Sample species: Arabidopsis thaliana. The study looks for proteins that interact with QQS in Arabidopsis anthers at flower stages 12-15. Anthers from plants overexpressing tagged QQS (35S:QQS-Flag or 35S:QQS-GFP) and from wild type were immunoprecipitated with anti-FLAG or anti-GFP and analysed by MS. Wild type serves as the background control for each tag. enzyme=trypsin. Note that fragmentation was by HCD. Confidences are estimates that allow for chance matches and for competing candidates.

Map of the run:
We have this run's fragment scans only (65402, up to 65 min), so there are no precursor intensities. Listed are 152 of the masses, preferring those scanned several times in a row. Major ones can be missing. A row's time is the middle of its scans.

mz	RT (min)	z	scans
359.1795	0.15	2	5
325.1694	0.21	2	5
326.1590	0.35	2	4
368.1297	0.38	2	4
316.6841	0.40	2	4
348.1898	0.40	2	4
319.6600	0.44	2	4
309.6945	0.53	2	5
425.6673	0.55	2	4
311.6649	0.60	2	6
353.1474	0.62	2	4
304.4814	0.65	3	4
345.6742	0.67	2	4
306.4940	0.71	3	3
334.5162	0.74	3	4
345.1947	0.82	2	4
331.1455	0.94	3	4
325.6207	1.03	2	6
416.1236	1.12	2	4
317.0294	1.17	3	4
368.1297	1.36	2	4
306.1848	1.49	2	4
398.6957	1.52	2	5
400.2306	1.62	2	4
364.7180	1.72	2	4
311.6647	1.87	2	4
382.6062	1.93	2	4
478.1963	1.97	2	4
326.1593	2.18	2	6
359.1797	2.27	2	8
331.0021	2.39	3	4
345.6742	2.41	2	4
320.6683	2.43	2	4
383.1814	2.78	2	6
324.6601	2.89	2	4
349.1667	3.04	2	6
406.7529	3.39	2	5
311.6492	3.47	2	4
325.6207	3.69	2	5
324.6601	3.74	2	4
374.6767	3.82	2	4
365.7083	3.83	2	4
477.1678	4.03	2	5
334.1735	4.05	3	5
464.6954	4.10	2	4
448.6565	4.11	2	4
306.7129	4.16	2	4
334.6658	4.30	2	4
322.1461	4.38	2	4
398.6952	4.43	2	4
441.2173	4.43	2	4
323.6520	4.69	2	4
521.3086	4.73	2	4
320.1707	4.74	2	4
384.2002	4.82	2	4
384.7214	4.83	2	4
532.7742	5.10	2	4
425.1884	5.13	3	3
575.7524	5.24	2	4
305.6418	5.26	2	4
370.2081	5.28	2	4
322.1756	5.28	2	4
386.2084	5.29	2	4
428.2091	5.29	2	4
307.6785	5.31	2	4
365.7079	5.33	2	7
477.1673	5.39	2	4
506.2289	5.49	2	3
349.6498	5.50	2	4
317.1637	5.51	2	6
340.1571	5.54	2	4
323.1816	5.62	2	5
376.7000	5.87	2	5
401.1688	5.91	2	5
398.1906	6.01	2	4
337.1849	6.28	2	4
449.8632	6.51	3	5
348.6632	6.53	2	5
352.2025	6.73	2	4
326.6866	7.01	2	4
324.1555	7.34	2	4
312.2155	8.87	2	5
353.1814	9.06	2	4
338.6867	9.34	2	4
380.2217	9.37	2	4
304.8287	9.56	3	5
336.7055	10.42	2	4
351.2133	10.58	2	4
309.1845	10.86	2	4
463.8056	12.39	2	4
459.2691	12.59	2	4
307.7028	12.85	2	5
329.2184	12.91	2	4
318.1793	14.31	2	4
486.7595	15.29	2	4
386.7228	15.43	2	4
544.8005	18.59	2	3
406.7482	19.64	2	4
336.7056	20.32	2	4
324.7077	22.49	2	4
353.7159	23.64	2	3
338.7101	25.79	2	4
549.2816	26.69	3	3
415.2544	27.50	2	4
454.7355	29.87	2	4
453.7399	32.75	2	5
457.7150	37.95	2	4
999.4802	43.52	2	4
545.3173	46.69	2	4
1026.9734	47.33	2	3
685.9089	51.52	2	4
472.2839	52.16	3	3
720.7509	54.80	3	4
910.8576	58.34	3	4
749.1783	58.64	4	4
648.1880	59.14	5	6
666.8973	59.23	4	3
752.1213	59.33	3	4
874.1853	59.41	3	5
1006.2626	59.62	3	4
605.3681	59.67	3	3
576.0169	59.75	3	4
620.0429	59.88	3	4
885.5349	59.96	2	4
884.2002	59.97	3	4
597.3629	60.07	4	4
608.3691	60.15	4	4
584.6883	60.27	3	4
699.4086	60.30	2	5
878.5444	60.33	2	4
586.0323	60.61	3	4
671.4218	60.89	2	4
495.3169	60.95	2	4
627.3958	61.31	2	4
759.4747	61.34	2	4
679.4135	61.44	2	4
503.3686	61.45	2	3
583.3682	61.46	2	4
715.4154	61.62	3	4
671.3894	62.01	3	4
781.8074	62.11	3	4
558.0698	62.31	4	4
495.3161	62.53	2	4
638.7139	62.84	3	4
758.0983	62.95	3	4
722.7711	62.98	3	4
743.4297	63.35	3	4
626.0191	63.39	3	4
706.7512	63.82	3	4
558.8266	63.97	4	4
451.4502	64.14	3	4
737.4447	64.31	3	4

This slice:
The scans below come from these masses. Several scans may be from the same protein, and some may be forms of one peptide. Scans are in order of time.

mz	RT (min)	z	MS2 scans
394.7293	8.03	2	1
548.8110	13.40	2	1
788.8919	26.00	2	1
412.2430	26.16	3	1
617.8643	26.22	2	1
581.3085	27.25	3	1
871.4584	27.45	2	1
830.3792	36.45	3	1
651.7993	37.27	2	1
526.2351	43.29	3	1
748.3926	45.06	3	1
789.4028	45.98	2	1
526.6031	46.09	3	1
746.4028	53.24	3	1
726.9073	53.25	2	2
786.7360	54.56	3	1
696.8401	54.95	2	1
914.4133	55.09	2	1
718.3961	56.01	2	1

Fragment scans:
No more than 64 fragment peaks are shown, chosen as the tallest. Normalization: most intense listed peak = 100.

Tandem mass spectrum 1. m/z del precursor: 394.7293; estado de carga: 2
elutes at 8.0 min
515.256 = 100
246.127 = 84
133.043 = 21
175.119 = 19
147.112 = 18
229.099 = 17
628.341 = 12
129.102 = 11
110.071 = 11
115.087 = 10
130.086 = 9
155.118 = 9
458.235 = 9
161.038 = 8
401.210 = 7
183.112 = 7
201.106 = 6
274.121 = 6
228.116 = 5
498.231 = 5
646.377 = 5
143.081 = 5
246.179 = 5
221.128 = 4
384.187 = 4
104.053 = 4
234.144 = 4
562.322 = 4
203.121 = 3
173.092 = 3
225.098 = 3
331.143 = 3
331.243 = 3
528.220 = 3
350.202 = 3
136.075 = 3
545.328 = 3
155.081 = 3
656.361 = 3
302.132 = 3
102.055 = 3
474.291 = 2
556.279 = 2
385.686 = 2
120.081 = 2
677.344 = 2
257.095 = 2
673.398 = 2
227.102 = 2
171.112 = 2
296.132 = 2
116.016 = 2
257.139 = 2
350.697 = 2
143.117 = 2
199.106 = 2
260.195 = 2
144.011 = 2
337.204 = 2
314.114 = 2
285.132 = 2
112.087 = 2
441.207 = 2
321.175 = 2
Assigned peaks: y1 at 147.112; y1-H2O at 129.102; a2 at 115.087; y1-NH3 at 130.086; y6 at 646.377; b2 at 143.081; y2 at 246.179; y7-H2O(2+) at 350.202; y5 at 545.328; imm. E at 102.055; y4 at 474.291; y7-NH3(2+) at 350.697
Peptide: AATAEVVK
Estimated probability: 90%
Other possibilities: nothing close

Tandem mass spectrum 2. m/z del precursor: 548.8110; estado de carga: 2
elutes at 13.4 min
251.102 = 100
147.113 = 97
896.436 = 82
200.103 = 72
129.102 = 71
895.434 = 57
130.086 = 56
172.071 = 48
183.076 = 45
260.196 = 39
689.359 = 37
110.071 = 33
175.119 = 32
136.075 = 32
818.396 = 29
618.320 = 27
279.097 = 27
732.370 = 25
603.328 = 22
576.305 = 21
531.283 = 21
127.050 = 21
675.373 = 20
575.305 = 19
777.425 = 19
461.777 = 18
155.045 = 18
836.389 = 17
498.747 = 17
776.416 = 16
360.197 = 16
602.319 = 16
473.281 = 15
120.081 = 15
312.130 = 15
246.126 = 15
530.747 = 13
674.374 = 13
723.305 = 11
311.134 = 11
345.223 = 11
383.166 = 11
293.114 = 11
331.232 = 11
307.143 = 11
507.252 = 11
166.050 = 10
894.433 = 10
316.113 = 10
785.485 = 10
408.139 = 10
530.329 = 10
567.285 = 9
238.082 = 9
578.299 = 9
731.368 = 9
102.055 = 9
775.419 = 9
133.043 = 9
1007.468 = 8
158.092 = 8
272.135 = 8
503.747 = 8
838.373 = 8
Assigned peaks: y1 at 147.113; y1-H2O at 129.102; y1-NH3 at 130.086; imm. H at 110.071; y9(2+) at 461.777; b3 at 312.130; b4 at 383.166; y8 at 785.485; y5 at 530.329; b6 at 567.285
Peptide: SSHAIALVGNK
Estimated probability: 99%
Other possibilities: nothing close

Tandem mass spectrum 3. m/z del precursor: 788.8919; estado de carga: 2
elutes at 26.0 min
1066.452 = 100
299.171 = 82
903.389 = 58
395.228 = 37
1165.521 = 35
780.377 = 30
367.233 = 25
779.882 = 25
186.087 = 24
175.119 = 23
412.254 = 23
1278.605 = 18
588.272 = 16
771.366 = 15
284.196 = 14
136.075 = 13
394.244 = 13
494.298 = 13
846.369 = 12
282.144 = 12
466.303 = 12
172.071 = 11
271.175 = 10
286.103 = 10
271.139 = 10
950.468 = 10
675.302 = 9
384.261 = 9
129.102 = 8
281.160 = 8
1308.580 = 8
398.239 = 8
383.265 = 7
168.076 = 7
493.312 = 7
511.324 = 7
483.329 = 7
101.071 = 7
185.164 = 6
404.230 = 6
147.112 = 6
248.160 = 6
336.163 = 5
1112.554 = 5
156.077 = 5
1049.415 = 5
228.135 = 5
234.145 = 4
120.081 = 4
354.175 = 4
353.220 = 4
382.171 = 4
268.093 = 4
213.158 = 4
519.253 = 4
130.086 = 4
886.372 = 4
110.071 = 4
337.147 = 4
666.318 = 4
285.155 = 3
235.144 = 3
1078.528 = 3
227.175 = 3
Assigned peaks: y10 at 1066.452; b3 at 299.171; y9 at 903.389; b4-NH3 at 395.228; y11 at 1165.521; parent-NH3(2+) at 780.377; parent-H2O(2+) at 779.882; b2 at 186.087; y1 at 175.119; b4 at 412.254; y12 at 1278.605; y5 at 588.272; int GLL at 284.196; imm. Y at 136.075; b4-H2O at 394.244; b5-NH3 at 494.298; y8 at 846.369; b3-NH3 at 282.144; int GN at 172.071; a3 at 271.175; y6 at 675.302; a4 at 384.261; b3-H2O at 281.160; int GLLV at 383.265; b2-H2O at 168.076; b5-H2O at 493.312; b5 at 511.324; a5 at 483.329; a1 at 101.071; int LV-CO at 185.164; int LV at 213.158; int LL at 227.175
Peptide: QGLLVYGGNSPSNDR
Estimated probability: 99%
Other possibilities: nothing close

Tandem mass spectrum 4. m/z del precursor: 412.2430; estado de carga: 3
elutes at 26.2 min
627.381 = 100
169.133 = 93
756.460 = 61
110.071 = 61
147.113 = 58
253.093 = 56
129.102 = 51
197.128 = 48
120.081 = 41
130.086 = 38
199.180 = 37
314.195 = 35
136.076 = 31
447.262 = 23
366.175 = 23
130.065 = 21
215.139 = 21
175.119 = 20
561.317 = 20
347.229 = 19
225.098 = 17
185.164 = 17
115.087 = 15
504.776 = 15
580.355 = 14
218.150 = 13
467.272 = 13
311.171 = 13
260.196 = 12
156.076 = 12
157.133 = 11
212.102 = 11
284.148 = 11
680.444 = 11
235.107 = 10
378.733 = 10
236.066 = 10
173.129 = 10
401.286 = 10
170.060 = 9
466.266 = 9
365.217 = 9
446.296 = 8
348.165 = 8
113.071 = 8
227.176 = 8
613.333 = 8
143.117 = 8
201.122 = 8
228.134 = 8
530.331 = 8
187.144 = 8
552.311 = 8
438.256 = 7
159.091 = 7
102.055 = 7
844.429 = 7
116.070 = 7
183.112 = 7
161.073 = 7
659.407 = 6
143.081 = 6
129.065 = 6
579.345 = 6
Assigned peaks: y7 at 756.460; imm. H at 110.071; y1 at 147.113; y1-H2O at 129.102; y1-NH3 at 130.086; a2 at 199.180; y8(2+) at 447.262; int LDH at 366.175; y4-NH3(2+) at 215.139; y10(2+) at 561.317; y3 at 347.229; y9(2+) at 504.776; int PNV at 311.171; y2 at 260.196; y7(2+) at 378.733; y4 at 446.296; b2 at 227.176; y10-H2O(2+) at 552.311; y8-H2O(2+) at 438.256; y6 at 659.407
Peptide: LLDHPNVVSLK
Estimated probability: 99%
Other possibilities: nothing close

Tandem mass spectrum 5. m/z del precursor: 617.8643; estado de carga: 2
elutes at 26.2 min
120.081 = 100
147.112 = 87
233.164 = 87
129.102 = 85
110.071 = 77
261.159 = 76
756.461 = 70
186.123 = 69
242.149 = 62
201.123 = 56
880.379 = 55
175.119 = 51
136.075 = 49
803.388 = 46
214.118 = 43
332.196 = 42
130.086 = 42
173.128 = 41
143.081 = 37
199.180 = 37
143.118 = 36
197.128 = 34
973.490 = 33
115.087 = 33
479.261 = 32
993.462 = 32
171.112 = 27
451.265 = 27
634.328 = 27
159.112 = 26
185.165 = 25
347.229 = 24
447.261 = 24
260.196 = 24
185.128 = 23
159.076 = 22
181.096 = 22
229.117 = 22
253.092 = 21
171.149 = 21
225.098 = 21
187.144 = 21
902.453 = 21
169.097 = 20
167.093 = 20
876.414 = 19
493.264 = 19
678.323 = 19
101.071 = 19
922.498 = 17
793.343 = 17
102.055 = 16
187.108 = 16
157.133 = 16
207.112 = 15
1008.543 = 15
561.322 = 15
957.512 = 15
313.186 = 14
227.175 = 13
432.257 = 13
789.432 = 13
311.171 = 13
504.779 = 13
Same neutral mass as scan 4, at another charge and at about the same time. Recurring here: scan 4's b2, y1, y2, y3, y7, y8(2+), y9(2+) and y10(2+).
Assigned peaks: y1 at 147.112; y1-H2O at 129.102; imm. H at 110.071; y7 at 756.461; y1-NH3 at 130.086; a2 at 199.180; b4 at 479.261; a4 at 451.265; y3 at 347.229; y8(2+) at 447.261; y2 at 260.196; y9 at 1008.543; y10(2+) at 561.322; b9-H2O at 957.512; int NVV at 313.186; b2 at 227.175; b7 at 789.432; int PNV at 311.171; y9(2+) at 504.779
Peptide: LLDHPNVVSLK
Estimated probability: 99%
Other possibilities: nothing close
Another precursor seems to contribute: AAVLSDMDTVGR (2+), giving b2 at 143.081; y1 at 175.119; b3 at 242.149; y4 at 432.257; y6 at 678.323; y8 at 880.379; y9 at 993.462

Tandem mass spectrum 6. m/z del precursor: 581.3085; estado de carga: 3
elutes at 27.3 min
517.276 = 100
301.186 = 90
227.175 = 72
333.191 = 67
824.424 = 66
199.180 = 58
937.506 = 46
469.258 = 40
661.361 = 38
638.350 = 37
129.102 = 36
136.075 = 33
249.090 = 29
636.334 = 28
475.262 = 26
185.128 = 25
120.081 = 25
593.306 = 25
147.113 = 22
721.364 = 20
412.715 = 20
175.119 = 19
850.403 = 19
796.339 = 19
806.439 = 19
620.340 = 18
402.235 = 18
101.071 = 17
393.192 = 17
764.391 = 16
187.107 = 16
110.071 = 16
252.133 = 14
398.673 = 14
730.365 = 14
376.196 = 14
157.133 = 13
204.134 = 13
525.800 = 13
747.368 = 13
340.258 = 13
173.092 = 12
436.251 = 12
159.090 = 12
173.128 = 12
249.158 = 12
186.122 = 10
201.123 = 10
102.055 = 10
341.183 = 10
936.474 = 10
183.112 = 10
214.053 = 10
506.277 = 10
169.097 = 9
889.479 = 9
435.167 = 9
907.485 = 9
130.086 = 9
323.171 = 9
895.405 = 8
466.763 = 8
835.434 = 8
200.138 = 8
Assigned peaks: y3 at 301.186; b6 at 638.350; y1-H2O at 129.102; y6 at 636.334; imm. F at 120.081; y1 at 147.113; b14(2+) at 721.364; b8 at 806.439; b6-H2O at 620.340; y4 at 402.235; imm. Q at 101.071; y7 at 764.391; y2-NH3 at 187.107; y2 at 204.134; y7-NH3 at 747.368; y2-H2O at 186.122; b3 at 341.183; y9 at 936.474; b9-H2O at 889.479; b9 at 907.485; y1-NH3 at 130.086; b3-H2O at 323.171; y8 at 835.434
Peptide: KPDPLSPATAQSFTPGK
Estimated probability: 99%
Other possibilities: nothing close

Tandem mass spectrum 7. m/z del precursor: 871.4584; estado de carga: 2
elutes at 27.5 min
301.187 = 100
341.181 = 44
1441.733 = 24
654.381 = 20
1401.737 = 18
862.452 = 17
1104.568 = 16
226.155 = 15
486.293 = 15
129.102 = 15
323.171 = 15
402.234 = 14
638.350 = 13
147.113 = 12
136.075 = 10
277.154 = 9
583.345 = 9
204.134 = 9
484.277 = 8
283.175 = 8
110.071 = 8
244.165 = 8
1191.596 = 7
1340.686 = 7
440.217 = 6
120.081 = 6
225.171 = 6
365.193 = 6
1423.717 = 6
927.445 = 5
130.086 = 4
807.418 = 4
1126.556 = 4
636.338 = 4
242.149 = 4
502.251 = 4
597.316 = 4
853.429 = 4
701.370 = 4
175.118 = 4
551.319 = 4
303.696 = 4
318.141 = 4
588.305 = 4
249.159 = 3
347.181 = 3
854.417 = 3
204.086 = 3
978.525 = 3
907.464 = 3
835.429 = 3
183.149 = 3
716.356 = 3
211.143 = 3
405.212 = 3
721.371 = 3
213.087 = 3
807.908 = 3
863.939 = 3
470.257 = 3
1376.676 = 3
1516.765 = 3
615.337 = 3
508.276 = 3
The same neutral mass as scan 6, at another charge and at about the same time. Shared peaks include that scan's b6, b14(2+), y1, y2, y3, y4, y6 and y8.
Assigned peaks: y3 at 301.187; b3 at 341.181; b14 at 1441.733; y14 at 1401.737; parent-H2O(2+) at 862.452; y11 at 1104.568; b2 at 226.155; y1-H2O at 129.102; b3-H2O at 323.171; y4 at 402.234; b6 at 638.350; y1 at 147.113; y2 at 204.134; y3-H2O at 283.175; y12 at 1191.596; b13 at 1340.686; imm. F at 120.081; b14-H2O at 1423.717; y1-NH3 at 130.086; y16(2+) at 807.418; y6 at 636.338; b12(2+) at 597.316; y14(2+) at 701.370; b5 at 551.319; b12-H2O(2+) at 588.305; b10 at 978.525; y8 at 835.429; int PL-CO at 183.149; int PL at 211.143; b14(2+) at 721.371; int PD at 213.087; y15 at 1516.765
Peptide: KPDPLSPATAQSFTPGK
Estimated probability: 99%
Other possibilities: nothing close

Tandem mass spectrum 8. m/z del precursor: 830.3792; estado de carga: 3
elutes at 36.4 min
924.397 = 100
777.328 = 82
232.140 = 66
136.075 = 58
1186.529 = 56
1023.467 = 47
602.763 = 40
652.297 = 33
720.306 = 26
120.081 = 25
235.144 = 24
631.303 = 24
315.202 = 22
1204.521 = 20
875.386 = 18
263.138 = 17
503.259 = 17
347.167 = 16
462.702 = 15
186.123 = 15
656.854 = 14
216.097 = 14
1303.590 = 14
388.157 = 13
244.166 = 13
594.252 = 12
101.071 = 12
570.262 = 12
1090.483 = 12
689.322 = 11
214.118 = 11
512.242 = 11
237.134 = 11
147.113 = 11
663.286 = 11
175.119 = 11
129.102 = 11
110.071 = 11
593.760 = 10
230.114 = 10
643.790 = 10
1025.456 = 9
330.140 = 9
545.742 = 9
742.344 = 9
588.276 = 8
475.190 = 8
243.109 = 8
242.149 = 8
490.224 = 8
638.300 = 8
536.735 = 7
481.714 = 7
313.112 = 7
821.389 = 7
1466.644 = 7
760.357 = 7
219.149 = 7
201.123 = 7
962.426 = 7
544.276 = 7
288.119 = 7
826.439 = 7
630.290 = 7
Assigned peaks: y9 at 924.397; y8 at 777.328; y2 at 232.140; imm. Y at 136.075; y11 at 1186.529; y10 at 1023.467; b11(2+) at 602.763; b12(2+) at 652.297; y7 at 720.306; imm. F at 120.081; int VY-CO at 235.144; b11 at 1204.521; b8 at 875.386; int VY at 263.138; y5 at 503.259; y3 at 347.167; y9(2+) at 462.702; int NV-CO at 186.123; int SQ at 216.097; b12 at 1303.590; b3 at 388.157; b11-NH3(2+) at 594.252; imm. Q at 101.071; b5-H2O at 570.262; b10 at 1090.483; b6 at 689.322; int NV at 214.118; y10(2+) at 512.242; y6 at 663.286; y1 at 175.119; imm. H at 110.071; b12-NH3(2+) at 643.790; y3-NH3 at 330.140; b10(2+) at 545.742; b7-H2O at 742.344; b5 at 588.276; b4 at 475.190; int QN at 243.109; b10-H2O(2+) at 536.735; b9(2+) at 481.714; b13 at 1466.644; b7 at 760.357; int SI at 201.123; b9 at 962.426; int TAD at 288.119
Peptide: SYHSITADSQNVYVFGGC[Carbamidomethyl]GVDGR
Estimated probability: 99%
Other possibilities: nothing close

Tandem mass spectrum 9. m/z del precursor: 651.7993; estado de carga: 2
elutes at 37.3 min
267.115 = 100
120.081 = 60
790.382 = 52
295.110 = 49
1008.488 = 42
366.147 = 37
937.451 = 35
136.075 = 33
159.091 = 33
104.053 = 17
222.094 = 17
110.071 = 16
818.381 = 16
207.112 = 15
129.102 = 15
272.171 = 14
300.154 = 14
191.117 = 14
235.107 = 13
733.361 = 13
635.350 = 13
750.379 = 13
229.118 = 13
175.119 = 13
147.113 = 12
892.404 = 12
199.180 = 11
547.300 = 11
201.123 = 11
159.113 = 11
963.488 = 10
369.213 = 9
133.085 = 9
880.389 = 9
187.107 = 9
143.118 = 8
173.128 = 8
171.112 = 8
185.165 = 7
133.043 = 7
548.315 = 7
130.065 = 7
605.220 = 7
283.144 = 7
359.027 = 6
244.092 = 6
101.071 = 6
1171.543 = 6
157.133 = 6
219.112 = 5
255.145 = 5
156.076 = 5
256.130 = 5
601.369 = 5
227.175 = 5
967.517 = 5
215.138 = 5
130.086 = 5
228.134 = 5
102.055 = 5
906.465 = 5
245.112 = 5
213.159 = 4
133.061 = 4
Assigned peaks: a2 at 267.115; imm. F at 120.081; y7 at 790.382; b2 at 295.110; y9 at 1008.488; b3 at 366.147; y8 at 937.451; imm. Y at 136.075; imm. M at 104.053; int YA-CO at 207.112; y2 at 272.171; int AF-CO at 191.117; int YA at 235.107; y6 at 733.361; y1 at 175.119; y4 at 547.300; int GGE at 244.092; imm. Q at 101.071; y10 at 1171.543; int AF at 219.112; y2-NH3 at 255.145; imm. E at 102.055
Peptide: MYAFGGEFQPR
Estimated probability: 99%
Other possibilities: nothing close

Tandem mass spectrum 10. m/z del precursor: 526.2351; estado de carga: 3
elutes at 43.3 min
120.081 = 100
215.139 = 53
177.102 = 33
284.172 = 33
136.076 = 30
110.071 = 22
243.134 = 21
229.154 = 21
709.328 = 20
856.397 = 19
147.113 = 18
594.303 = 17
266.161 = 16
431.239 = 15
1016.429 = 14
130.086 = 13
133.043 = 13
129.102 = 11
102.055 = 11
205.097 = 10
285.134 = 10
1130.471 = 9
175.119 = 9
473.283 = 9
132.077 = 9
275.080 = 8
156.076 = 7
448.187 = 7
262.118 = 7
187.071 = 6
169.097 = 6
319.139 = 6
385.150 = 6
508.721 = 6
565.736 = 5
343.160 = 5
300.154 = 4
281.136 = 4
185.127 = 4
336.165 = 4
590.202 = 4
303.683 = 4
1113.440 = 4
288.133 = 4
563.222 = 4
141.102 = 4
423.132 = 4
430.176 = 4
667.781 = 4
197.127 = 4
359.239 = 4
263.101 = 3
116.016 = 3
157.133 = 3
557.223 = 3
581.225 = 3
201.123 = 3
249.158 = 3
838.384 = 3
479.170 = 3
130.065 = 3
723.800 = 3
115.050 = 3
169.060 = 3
Assigned peaks: imm. F at 120.081; a2 at 215.139; int GF-CO at 177.102; y2 at 284.172; imm. Y at 136.076; imm. H at 110.071; b2 at 243.134; y5 at 709.328; y6 at 856.397; y1 at 147.113; y4 at 594.303; y2-H2O at 266.161; y3 at 431.239; y7 at 1016.429; y1-NH3 at 130.086; imm. C(cam) at 133.043; y1-H2O at 129.102; imm. E at 102.055; int GF at 205.097; int FH at 285.134; y8 at 1130.471; int NC[Carbamidomethyl] at 275.080; int FN at 262.118; int EG at 187.071; int GFN at 319.139; y7(2+) at 508.721; y8(2+) at 565.736; b3 at 300.154; y8-NH3 at 1113.440; int DYFH at 563.222; int C[Carbamidomethyl]FD at 423.132; y10(2+) at 667.781; int FD at 263.101; y8-NH3(2+) at 557.223; y6-H2O at 838.384; int GFNC[Carbamidomethyl] at 479.170; y11-NH3(2+) at 723.800; int EG-H2O at 169.060
Peptide: IEGFNC[Carbamidomethyl]FDYFHK
Estimated probability: 99%
Other possibilities: nothing close

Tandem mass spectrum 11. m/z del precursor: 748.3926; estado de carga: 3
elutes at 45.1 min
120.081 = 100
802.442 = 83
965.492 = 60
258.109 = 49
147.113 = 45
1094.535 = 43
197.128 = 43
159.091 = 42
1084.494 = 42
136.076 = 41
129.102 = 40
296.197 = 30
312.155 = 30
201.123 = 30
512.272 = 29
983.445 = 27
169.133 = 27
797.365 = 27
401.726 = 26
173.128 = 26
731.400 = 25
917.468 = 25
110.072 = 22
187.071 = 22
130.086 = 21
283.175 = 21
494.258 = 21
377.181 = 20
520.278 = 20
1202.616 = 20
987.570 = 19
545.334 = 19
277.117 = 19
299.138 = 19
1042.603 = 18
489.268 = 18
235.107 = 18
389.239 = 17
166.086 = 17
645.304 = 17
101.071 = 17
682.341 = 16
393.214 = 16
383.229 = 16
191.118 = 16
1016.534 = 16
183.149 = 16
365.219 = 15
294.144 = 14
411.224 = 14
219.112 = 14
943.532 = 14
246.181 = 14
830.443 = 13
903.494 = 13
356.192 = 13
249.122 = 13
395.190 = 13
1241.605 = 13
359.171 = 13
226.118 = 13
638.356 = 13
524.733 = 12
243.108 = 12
Relative to scan 6, this peptide measures about 501.25 Da heavier. Recurring here: scan 6's b6. Moved by the same mass: scan 6's y3 to 802.442 (y8 here), y4 to 903.494 (y9 here).
Assigned peaks: imm. F at 120.081; y8 at 802.442; y8(2+) at 401.726; y5 at 520.278; y1 at 166.086; imm. Q at 101.071; y8-NH3(2+) at 393.214; y9 at 903.494; b6 at 638.356
Peptide: KPDPLSPATAQSFTPGKPISGF
Estimated probability: 60%
Other possibilities: other, 40%

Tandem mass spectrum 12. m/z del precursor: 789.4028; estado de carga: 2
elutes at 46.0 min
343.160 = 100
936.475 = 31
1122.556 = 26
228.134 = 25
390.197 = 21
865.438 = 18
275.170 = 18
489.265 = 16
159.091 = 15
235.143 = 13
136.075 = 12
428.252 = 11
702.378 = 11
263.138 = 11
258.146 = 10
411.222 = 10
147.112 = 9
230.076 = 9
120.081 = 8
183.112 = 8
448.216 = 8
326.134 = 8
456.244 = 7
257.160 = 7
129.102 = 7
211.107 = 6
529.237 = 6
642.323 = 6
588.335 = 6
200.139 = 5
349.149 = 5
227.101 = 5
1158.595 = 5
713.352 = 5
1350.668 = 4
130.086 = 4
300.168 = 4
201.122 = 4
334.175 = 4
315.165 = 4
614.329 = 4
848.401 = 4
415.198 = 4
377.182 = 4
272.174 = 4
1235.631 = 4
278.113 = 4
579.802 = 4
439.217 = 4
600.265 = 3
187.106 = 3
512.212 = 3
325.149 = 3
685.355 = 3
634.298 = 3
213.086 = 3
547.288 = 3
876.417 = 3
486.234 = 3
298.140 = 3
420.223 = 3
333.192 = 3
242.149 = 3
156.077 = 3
Assigned peaks: b3 at 343.160; y8 at 936.475; y9 at 1122.556; b2 at 228.134; y3 at 390.197; y7 at 865.438; y2 at 275.170; y4 at 489.265; imm. W at 159.091; imm. Y at 136.075; a4 at 428.252; y6 at 702.378; y2-NH3 at 258.146; y1 at 147.112; int ND at 230.076; int AYNV at 448.216; b3-NH3 at 326.134; b4 at 456.244; y2-H2O at 257.160; y1-H2O at 129.102; b2-NH3 at 211.107; int NDLW at 529.237; b5 at 642.323; y5 at 588.335; a2 at 200.139; int AYN at 349.149; y11 at 1350.668; y1-NH3 at 130.086; int LW at 300.168; a3 at 315.165; a5 at 614.329; int DLW at 415.198; int YNV at 377.182; int LW-CO at 272.174; y10 at 1235.631; int YN at 278.113; b4-NH3 at 439.217; b3-H2O at 325.149; y6-NH3 at 685.355; b7 at 876.417; int DLWA at 486.234
Peptide: LNDLWAYNVVDQK
Estimated probability: 99%
Other possibilities: nothing close

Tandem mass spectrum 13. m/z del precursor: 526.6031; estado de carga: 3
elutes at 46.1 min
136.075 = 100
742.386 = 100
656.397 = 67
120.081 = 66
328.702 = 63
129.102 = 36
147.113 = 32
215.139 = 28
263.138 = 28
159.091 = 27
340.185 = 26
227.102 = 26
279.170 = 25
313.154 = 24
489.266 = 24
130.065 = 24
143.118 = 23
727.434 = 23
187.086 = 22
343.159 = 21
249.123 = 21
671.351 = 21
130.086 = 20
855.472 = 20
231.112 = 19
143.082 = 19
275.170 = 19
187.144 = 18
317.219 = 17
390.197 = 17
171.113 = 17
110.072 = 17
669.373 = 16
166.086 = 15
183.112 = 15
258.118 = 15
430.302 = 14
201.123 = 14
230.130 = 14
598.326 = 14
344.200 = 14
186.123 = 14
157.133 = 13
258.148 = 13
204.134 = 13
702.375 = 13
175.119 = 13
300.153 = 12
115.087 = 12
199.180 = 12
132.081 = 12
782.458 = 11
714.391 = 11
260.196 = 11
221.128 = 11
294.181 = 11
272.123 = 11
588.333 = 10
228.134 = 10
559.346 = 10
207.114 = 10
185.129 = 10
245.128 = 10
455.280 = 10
Same neutral mass as scan 12, at another charge and at about the same time. Shared peaks include scan 12's b2, b3, y1, y2, y3, y4, y5 and y6.
Assigned peaks: imm. Y at 136.075; y1-H2O at 129.102; y1 at 147.113; imm. W at 159.091; y4 at 489.266; y3-NH3(2+) at 187.086; b3 at 343.159; y1-NH3 at 130.086; y2 at 275.170; y3 at 390.197; y6 at 702.375; y5 at 588.333; b2 at 228.134
Peptide: LNDLWAYNVVDQK
Estimated probability: 99%
Other possibilities: nothing close

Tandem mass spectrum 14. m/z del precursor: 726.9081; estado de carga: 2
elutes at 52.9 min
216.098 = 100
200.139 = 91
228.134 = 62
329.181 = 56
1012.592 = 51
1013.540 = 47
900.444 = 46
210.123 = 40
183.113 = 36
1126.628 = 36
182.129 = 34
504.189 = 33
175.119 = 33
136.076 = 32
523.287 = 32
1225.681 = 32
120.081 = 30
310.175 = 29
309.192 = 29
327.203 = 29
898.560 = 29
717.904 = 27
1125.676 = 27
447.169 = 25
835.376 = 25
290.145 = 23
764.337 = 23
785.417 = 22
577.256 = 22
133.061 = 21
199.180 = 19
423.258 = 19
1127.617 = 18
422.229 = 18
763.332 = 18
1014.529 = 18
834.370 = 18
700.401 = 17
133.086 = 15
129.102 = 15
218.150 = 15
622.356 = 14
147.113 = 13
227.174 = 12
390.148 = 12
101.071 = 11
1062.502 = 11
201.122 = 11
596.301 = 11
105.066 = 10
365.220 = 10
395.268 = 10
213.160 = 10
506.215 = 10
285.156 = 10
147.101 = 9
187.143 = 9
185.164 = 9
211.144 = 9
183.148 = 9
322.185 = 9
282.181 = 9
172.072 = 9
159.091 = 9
Assigned peaks: a2 at 200.139; b2 at 228.134; y8 at 900.444; b2-H2O at 210.123; imm. Y at 136.076; y5 at 523.287; y11 at 1225.681; imm. F at 120.081; b3-NH3 at 310.175; b3-H2O at 309.192; b3 at 327.203; parent-H2O(2+) at 717.904; y7 at 785.417; int LL-CO at 199.180; b4-NH3 at 423.258; y1-H2O at 129.102; y2 at 218.150; y6 at 622.356; y1 at 147.113; int LL at 227.174; a1 at 101.071; y2-NH3 at 201.122; y3 at 365.220; int VL at 213.160; int VL-CO at 185.164
Peptide: QVVLLDYVTGFAK
Estimated probability: 99%
Other possibilities: nothing close

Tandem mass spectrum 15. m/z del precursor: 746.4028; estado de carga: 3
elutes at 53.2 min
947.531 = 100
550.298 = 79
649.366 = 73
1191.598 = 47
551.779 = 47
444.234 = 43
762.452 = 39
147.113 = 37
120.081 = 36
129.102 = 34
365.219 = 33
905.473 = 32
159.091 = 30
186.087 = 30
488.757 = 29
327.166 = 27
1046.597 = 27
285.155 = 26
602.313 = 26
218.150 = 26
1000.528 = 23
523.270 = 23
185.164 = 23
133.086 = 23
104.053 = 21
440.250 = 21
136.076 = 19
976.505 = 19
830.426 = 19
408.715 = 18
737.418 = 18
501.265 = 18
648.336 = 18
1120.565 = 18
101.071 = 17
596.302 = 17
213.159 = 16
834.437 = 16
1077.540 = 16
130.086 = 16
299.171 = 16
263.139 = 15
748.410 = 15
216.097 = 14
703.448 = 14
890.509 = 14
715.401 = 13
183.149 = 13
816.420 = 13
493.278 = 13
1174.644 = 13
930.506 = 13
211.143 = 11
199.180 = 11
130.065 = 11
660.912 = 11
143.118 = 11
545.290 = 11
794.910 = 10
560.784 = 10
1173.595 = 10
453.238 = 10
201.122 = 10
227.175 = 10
Assigned peaks: y9 at 947.531; y5 at 550.298; y6 at 649.366; b13 at 1191.598; b12-H2O(2+) at 551.779; b9-H2O(2+) at 444.234; y7 at 762.452; y1 at 147.113; imm. F at 120.081; y1-H2O at 129.102; y3 at 365.219; b9 at 905.473; int GQ at 186.087; b10(2+) at 488.757; y10 at 1046.597; int VGQ at 285.155; y2 at 218.150; b11-H2O(2+) at 523.270; int LV-CO at 185.164; b10 at 976.505; b8-H2O(2+) at 408.715; b5 at 501.265; b6 at 648.336; b12 at 1120.565; imm. Q at 101.071; b13(2+) at 596.302; int LV at 213.159; b8 at 834.437; y1-NH3 at 130.086; int GQL at 299.171; int ASG at 216.097; y8 at 890.509; b8-H2O at 816.420; y4 at 493.278; y12 at 1174.644; y9-NH3 at 930.506; b17(2+) at 794.910; b12(2+) at 560.784; b13-H2O at 1173.595; b9(2+) at 453.238; y2-NH3 at 201.122
Peptide: KGDTVFVSAASGAVGQLVGQFAK
Estimated probability: 99%
Other possibilities: nothing close

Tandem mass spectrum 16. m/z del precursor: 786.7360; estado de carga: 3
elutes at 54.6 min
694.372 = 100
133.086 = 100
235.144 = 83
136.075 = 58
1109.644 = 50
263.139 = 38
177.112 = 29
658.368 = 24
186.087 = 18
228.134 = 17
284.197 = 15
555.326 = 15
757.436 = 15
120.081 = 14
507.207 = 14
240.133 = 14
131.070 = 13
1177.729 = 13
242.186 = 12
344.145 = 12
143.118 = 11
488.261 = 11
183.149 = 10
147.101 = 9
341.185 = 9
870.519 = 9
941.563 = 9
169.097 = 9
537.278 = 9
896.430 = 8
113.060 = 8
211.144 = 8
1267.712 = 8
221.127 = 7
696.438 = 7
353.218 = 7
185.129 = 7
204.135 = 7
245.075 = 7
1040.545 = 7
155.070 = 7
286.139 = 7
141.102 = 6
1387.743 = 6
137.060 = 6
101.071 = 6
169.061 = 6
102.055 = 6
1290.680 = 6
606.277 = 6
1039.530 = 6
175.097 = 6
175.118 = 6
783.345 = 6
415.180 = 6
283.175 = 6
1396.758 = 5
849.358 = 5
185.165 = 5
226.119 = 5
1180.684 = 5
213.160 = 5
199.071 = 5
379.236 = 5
Assigned peaks: a2 at 235.144; imm. Y at 136.075; y11 at 1109.644; b2 at 263.139; y6 at 658.368; int ALV at 284.197; y11(2+) at 555.326; y7 at 757.436; imm. F at 120.081; b4 at 507.207; int APA at 240.133; int VED at 344.145; y4 at 488.261; y8 at 870.519; y9 at 941.563; y13 at 1267.712; int PAAL at 353.218; y2 at 204.135; int DVA at 286.139; imm. E at 102.055; b5 at 606.277; y21-H2O(2+) at 1039.530; int EDVA at 415.180; y14 at 1396.758; b8 at 849.358; y12 at 1180.684
Peptide: YVEDVADGLESAPAALVGLFHGK
Estimated probability: 99%
Other possibilities: nothing close

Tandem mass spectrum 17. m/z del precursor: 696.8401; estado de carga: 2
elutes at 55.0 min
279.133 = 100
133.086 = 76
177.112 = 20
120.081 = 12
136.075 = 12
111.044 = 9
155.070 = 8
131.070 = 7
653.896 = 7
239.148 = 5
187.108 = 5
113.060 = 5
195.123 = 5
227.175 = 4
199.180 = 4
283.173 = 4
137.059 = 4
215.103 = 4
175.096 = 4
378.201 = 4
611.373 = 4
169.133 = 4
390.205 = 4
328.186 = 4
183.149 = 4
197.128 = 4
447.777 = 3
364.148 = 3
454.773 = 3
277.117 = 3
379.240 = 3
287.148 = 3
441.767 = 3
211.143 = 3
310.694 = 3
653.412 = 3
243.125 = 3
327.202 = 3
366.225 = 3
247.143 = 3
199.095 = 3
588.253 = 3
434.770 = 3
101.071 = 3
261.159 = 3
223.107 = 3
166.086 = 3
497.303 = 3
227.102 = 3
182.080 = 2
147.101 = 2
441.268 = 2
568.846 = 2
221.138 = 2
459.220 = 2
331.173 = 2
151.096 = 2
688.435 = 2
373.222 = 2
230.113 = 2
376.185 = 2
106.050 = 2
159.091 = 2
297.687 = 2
Assigned peaks: none
Peptide: none found

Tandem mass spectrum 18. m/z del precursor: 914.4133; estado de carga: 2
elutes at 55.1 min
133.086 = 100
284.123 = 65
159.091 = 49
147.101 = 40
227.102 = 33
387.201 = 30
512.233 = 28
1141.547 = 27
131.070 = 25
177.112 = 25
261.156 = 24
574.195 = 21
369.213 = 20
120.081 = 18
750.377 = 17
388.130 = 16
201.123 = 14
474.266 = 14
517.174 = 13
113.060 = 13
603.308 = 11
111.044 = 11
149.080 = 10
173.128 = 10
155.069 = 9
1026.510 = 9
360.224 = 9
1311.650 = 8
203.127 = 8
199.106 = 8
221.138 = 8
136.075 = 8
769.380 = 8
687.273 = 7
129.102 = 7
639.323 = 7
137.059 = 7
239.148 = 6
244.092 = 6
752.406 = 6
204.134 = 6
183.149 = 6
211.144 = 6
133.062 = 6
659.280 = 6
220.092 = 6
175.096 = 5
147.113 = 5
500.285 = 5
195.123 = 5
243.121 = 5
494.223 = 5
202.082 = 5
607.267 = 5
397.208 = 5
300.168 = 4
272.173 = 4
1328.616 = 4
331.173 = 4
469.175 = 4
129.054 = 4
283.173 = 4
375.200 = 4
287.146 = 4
Assigned peaks: int PEG at 284.123; int PEGID at 512.233; y10 at 1141.547; y3 at 261.156; b5 at 574.195; imm. F at 120.081; y7 at 750.377; b3 at 388.130; y5 at 474.266; b4 at 517.174; y6 at 603.308; y4 at 360.224; y12 at 1311.650; imm. Y at 136.075; y14(2+) at 769.380; b6 at 687.273; y1-H2O at 129.102; y2 at 204.134; a6 at 659.280; y1 at 147.113; int PEGI at 397.208
Peptide: C[Pyro-carbamidomethyl]FPEGIDIYFENVGGK
Estimated probability: 75%
Other possibilities: other, 25%

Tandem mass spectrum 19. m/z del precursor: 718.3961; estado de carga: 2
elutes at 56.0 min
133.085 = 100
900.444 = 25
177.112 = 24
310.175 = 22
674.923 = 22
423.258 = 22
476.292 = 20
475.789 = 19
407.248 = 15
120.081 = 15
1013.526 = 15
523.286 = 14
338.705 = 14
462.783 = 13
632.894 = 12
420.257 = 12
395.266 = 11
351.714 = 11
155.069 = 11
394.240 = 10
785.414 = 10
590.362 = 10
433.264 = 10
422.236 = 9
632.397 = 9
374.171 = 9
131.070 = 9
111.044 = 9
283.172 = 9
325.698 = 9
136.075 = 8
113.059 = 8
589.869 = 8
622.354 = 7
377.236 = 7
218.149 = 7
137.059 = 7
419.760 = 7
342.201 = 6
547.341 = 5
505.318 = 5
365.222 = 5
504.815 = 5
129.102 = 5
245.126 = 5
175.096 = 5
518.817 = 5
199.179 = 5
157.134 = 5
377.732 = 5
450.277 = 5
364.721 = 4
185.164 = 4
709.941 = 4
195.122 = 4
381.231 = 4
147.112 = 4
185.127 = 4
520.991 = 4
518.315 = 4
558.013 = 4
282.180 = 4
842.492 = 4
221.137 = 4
Compared with scan 14, this peptide measures about 17.02 Da lighter. The peaks in common include that scan's y1, y2, y5, y6, y7 and y8. Shifted by that mass: that scan's b3 to 310.175.
Assigned peaks: y8 at 900.444; b3 at 310.175; b4 at 423.258; imm. F at 120.081; y9 at 1013.526; y5 at 523.286; a4 at 395.266; y7 at 785.414; y4 at 422.236; imm. Y at 136.075; y6 at 622.354; y2 at 218.149; int LLD at 342.201; y1-H2O at 129.102; y1 at 147.112; a3 at 282.180
Peptide: [Gln->pyro-Glu]-QVVLLDYVTGFAK
Estimated probability: 99%
Other possibilities: nothing close

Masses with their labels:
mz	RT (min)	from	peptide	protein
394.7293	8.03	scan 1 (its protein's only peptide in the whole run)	AATAEVVK	DSS1(I) (rests on one peptide)
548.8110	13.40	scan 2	SSHAIALVGNK	thiohydroximate-O-sulfate sulfate/sulfur-lyase (nitrile-forming) (A0A7G2EIY8)
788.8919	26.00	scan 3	QGLLVYGGNSPSNDR	thiohydroximate-O-sulfate sulfate/sulfur-lyase (nitrile-forming) (A0A7G2EIY8)
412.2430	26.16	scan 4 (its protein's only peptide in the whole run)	LLDHPNVVSLK	ASK1 (or a close relative) (rests on one peptide)
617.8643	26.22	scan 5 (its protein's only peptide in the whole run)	LLDHPNVVSLK	ASK1 (or a close relative) (rests on one peptide)
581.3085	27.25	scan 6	KPDPLSPATAQSFTPGK	Quinone oxidoreductase-like protein (Q9LFK5)
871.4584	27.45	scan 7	KPDPLSPATAQSFTPGK	Quinone oxidoreductase-like protein (Q9LFK5)
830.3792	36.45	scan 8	SYHSITADSQNVYVFGGC[Carbamidomethyl]GVDGR	thiohydroximate-O-sulfate sulfate/sulfur-lyase (nitrile-forming) (A0A7G2EIY8)
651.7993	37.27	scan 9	MYAFGGEFQPR	thiohydroximate-O-sulfate sulfate/sulfur-lyase (nitrile-forming) (A0A7G2EIY8)
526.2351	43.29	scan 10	IEGFNC[Carbamidomethyl]FDYFHK	Quinone oxidoreductase-like protein (Q9LFK5)
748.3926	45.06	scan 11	KPDPLSPATAQSFTPGKPISGF (uncertain)	Quinone oxidoreductase-like protein (Q9LFK5), if the peptide is right
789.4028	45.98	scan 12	LNDLWAYNVVDQK	thiohydroximate-O-sulfate sulfate/sulfur-lyase (nitrile-forming) (A0A7G2EIY8)
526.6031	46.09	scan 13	LNDLWAYNVVDQK	thiohydroximate-O-sulfate sulfate/sulfur-lyase (nitrile-forming) (A0A7G2EIY8)
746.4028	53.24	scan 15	KGDTVFVSAASGAVGQLVGQFAK	Quinone oxidoreductase-like protein (Q9LFK5)
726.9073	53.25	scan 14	QVVLLDYVTGFAK	Quinone oxidoreductase-like protein (Q9LFK5)
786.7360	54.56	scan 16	YVEDVADGLESAPAALVGLFHGK	Quinone oxidoreductase-like protein (Q9LFK5)
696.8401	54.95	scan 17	unassigned	-
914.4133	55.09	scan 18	C[Pyro-carbamidomethyl]FPEGIDIYFENVGGK (uncertain)	Quinone oxidoreductase-like protein (Q9LFK5), if the peptide is right
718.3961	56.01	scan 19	[Gln->pyro-Glu]-QVVLLDYVTGFAK	Quinone oxidoreductase-like protein (Q9LFK5)

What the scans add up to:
- Scans 2, 3, 8, 9, 12 and 13: 5 peptides of thiohydroximate-O-sulfate sulfate/sulfur-lyase (nitrile-forming) (AT9943_LOCUS10409, A0A7G2EIY8). These scans cover residues 24-45, 127-162 and 301-315 of its 329 residues.
- Scans 6, 7, 10, 14, 15, 16 and 19: 5 peptides of Quinone oxidoreductase-like protein (At5g16960, Q9LFK5). These scans cover residues 8-20, 61-77, 156-178, 282-293 and 312-334 of its 346 residues. Scans 11 and 18 may belong here too.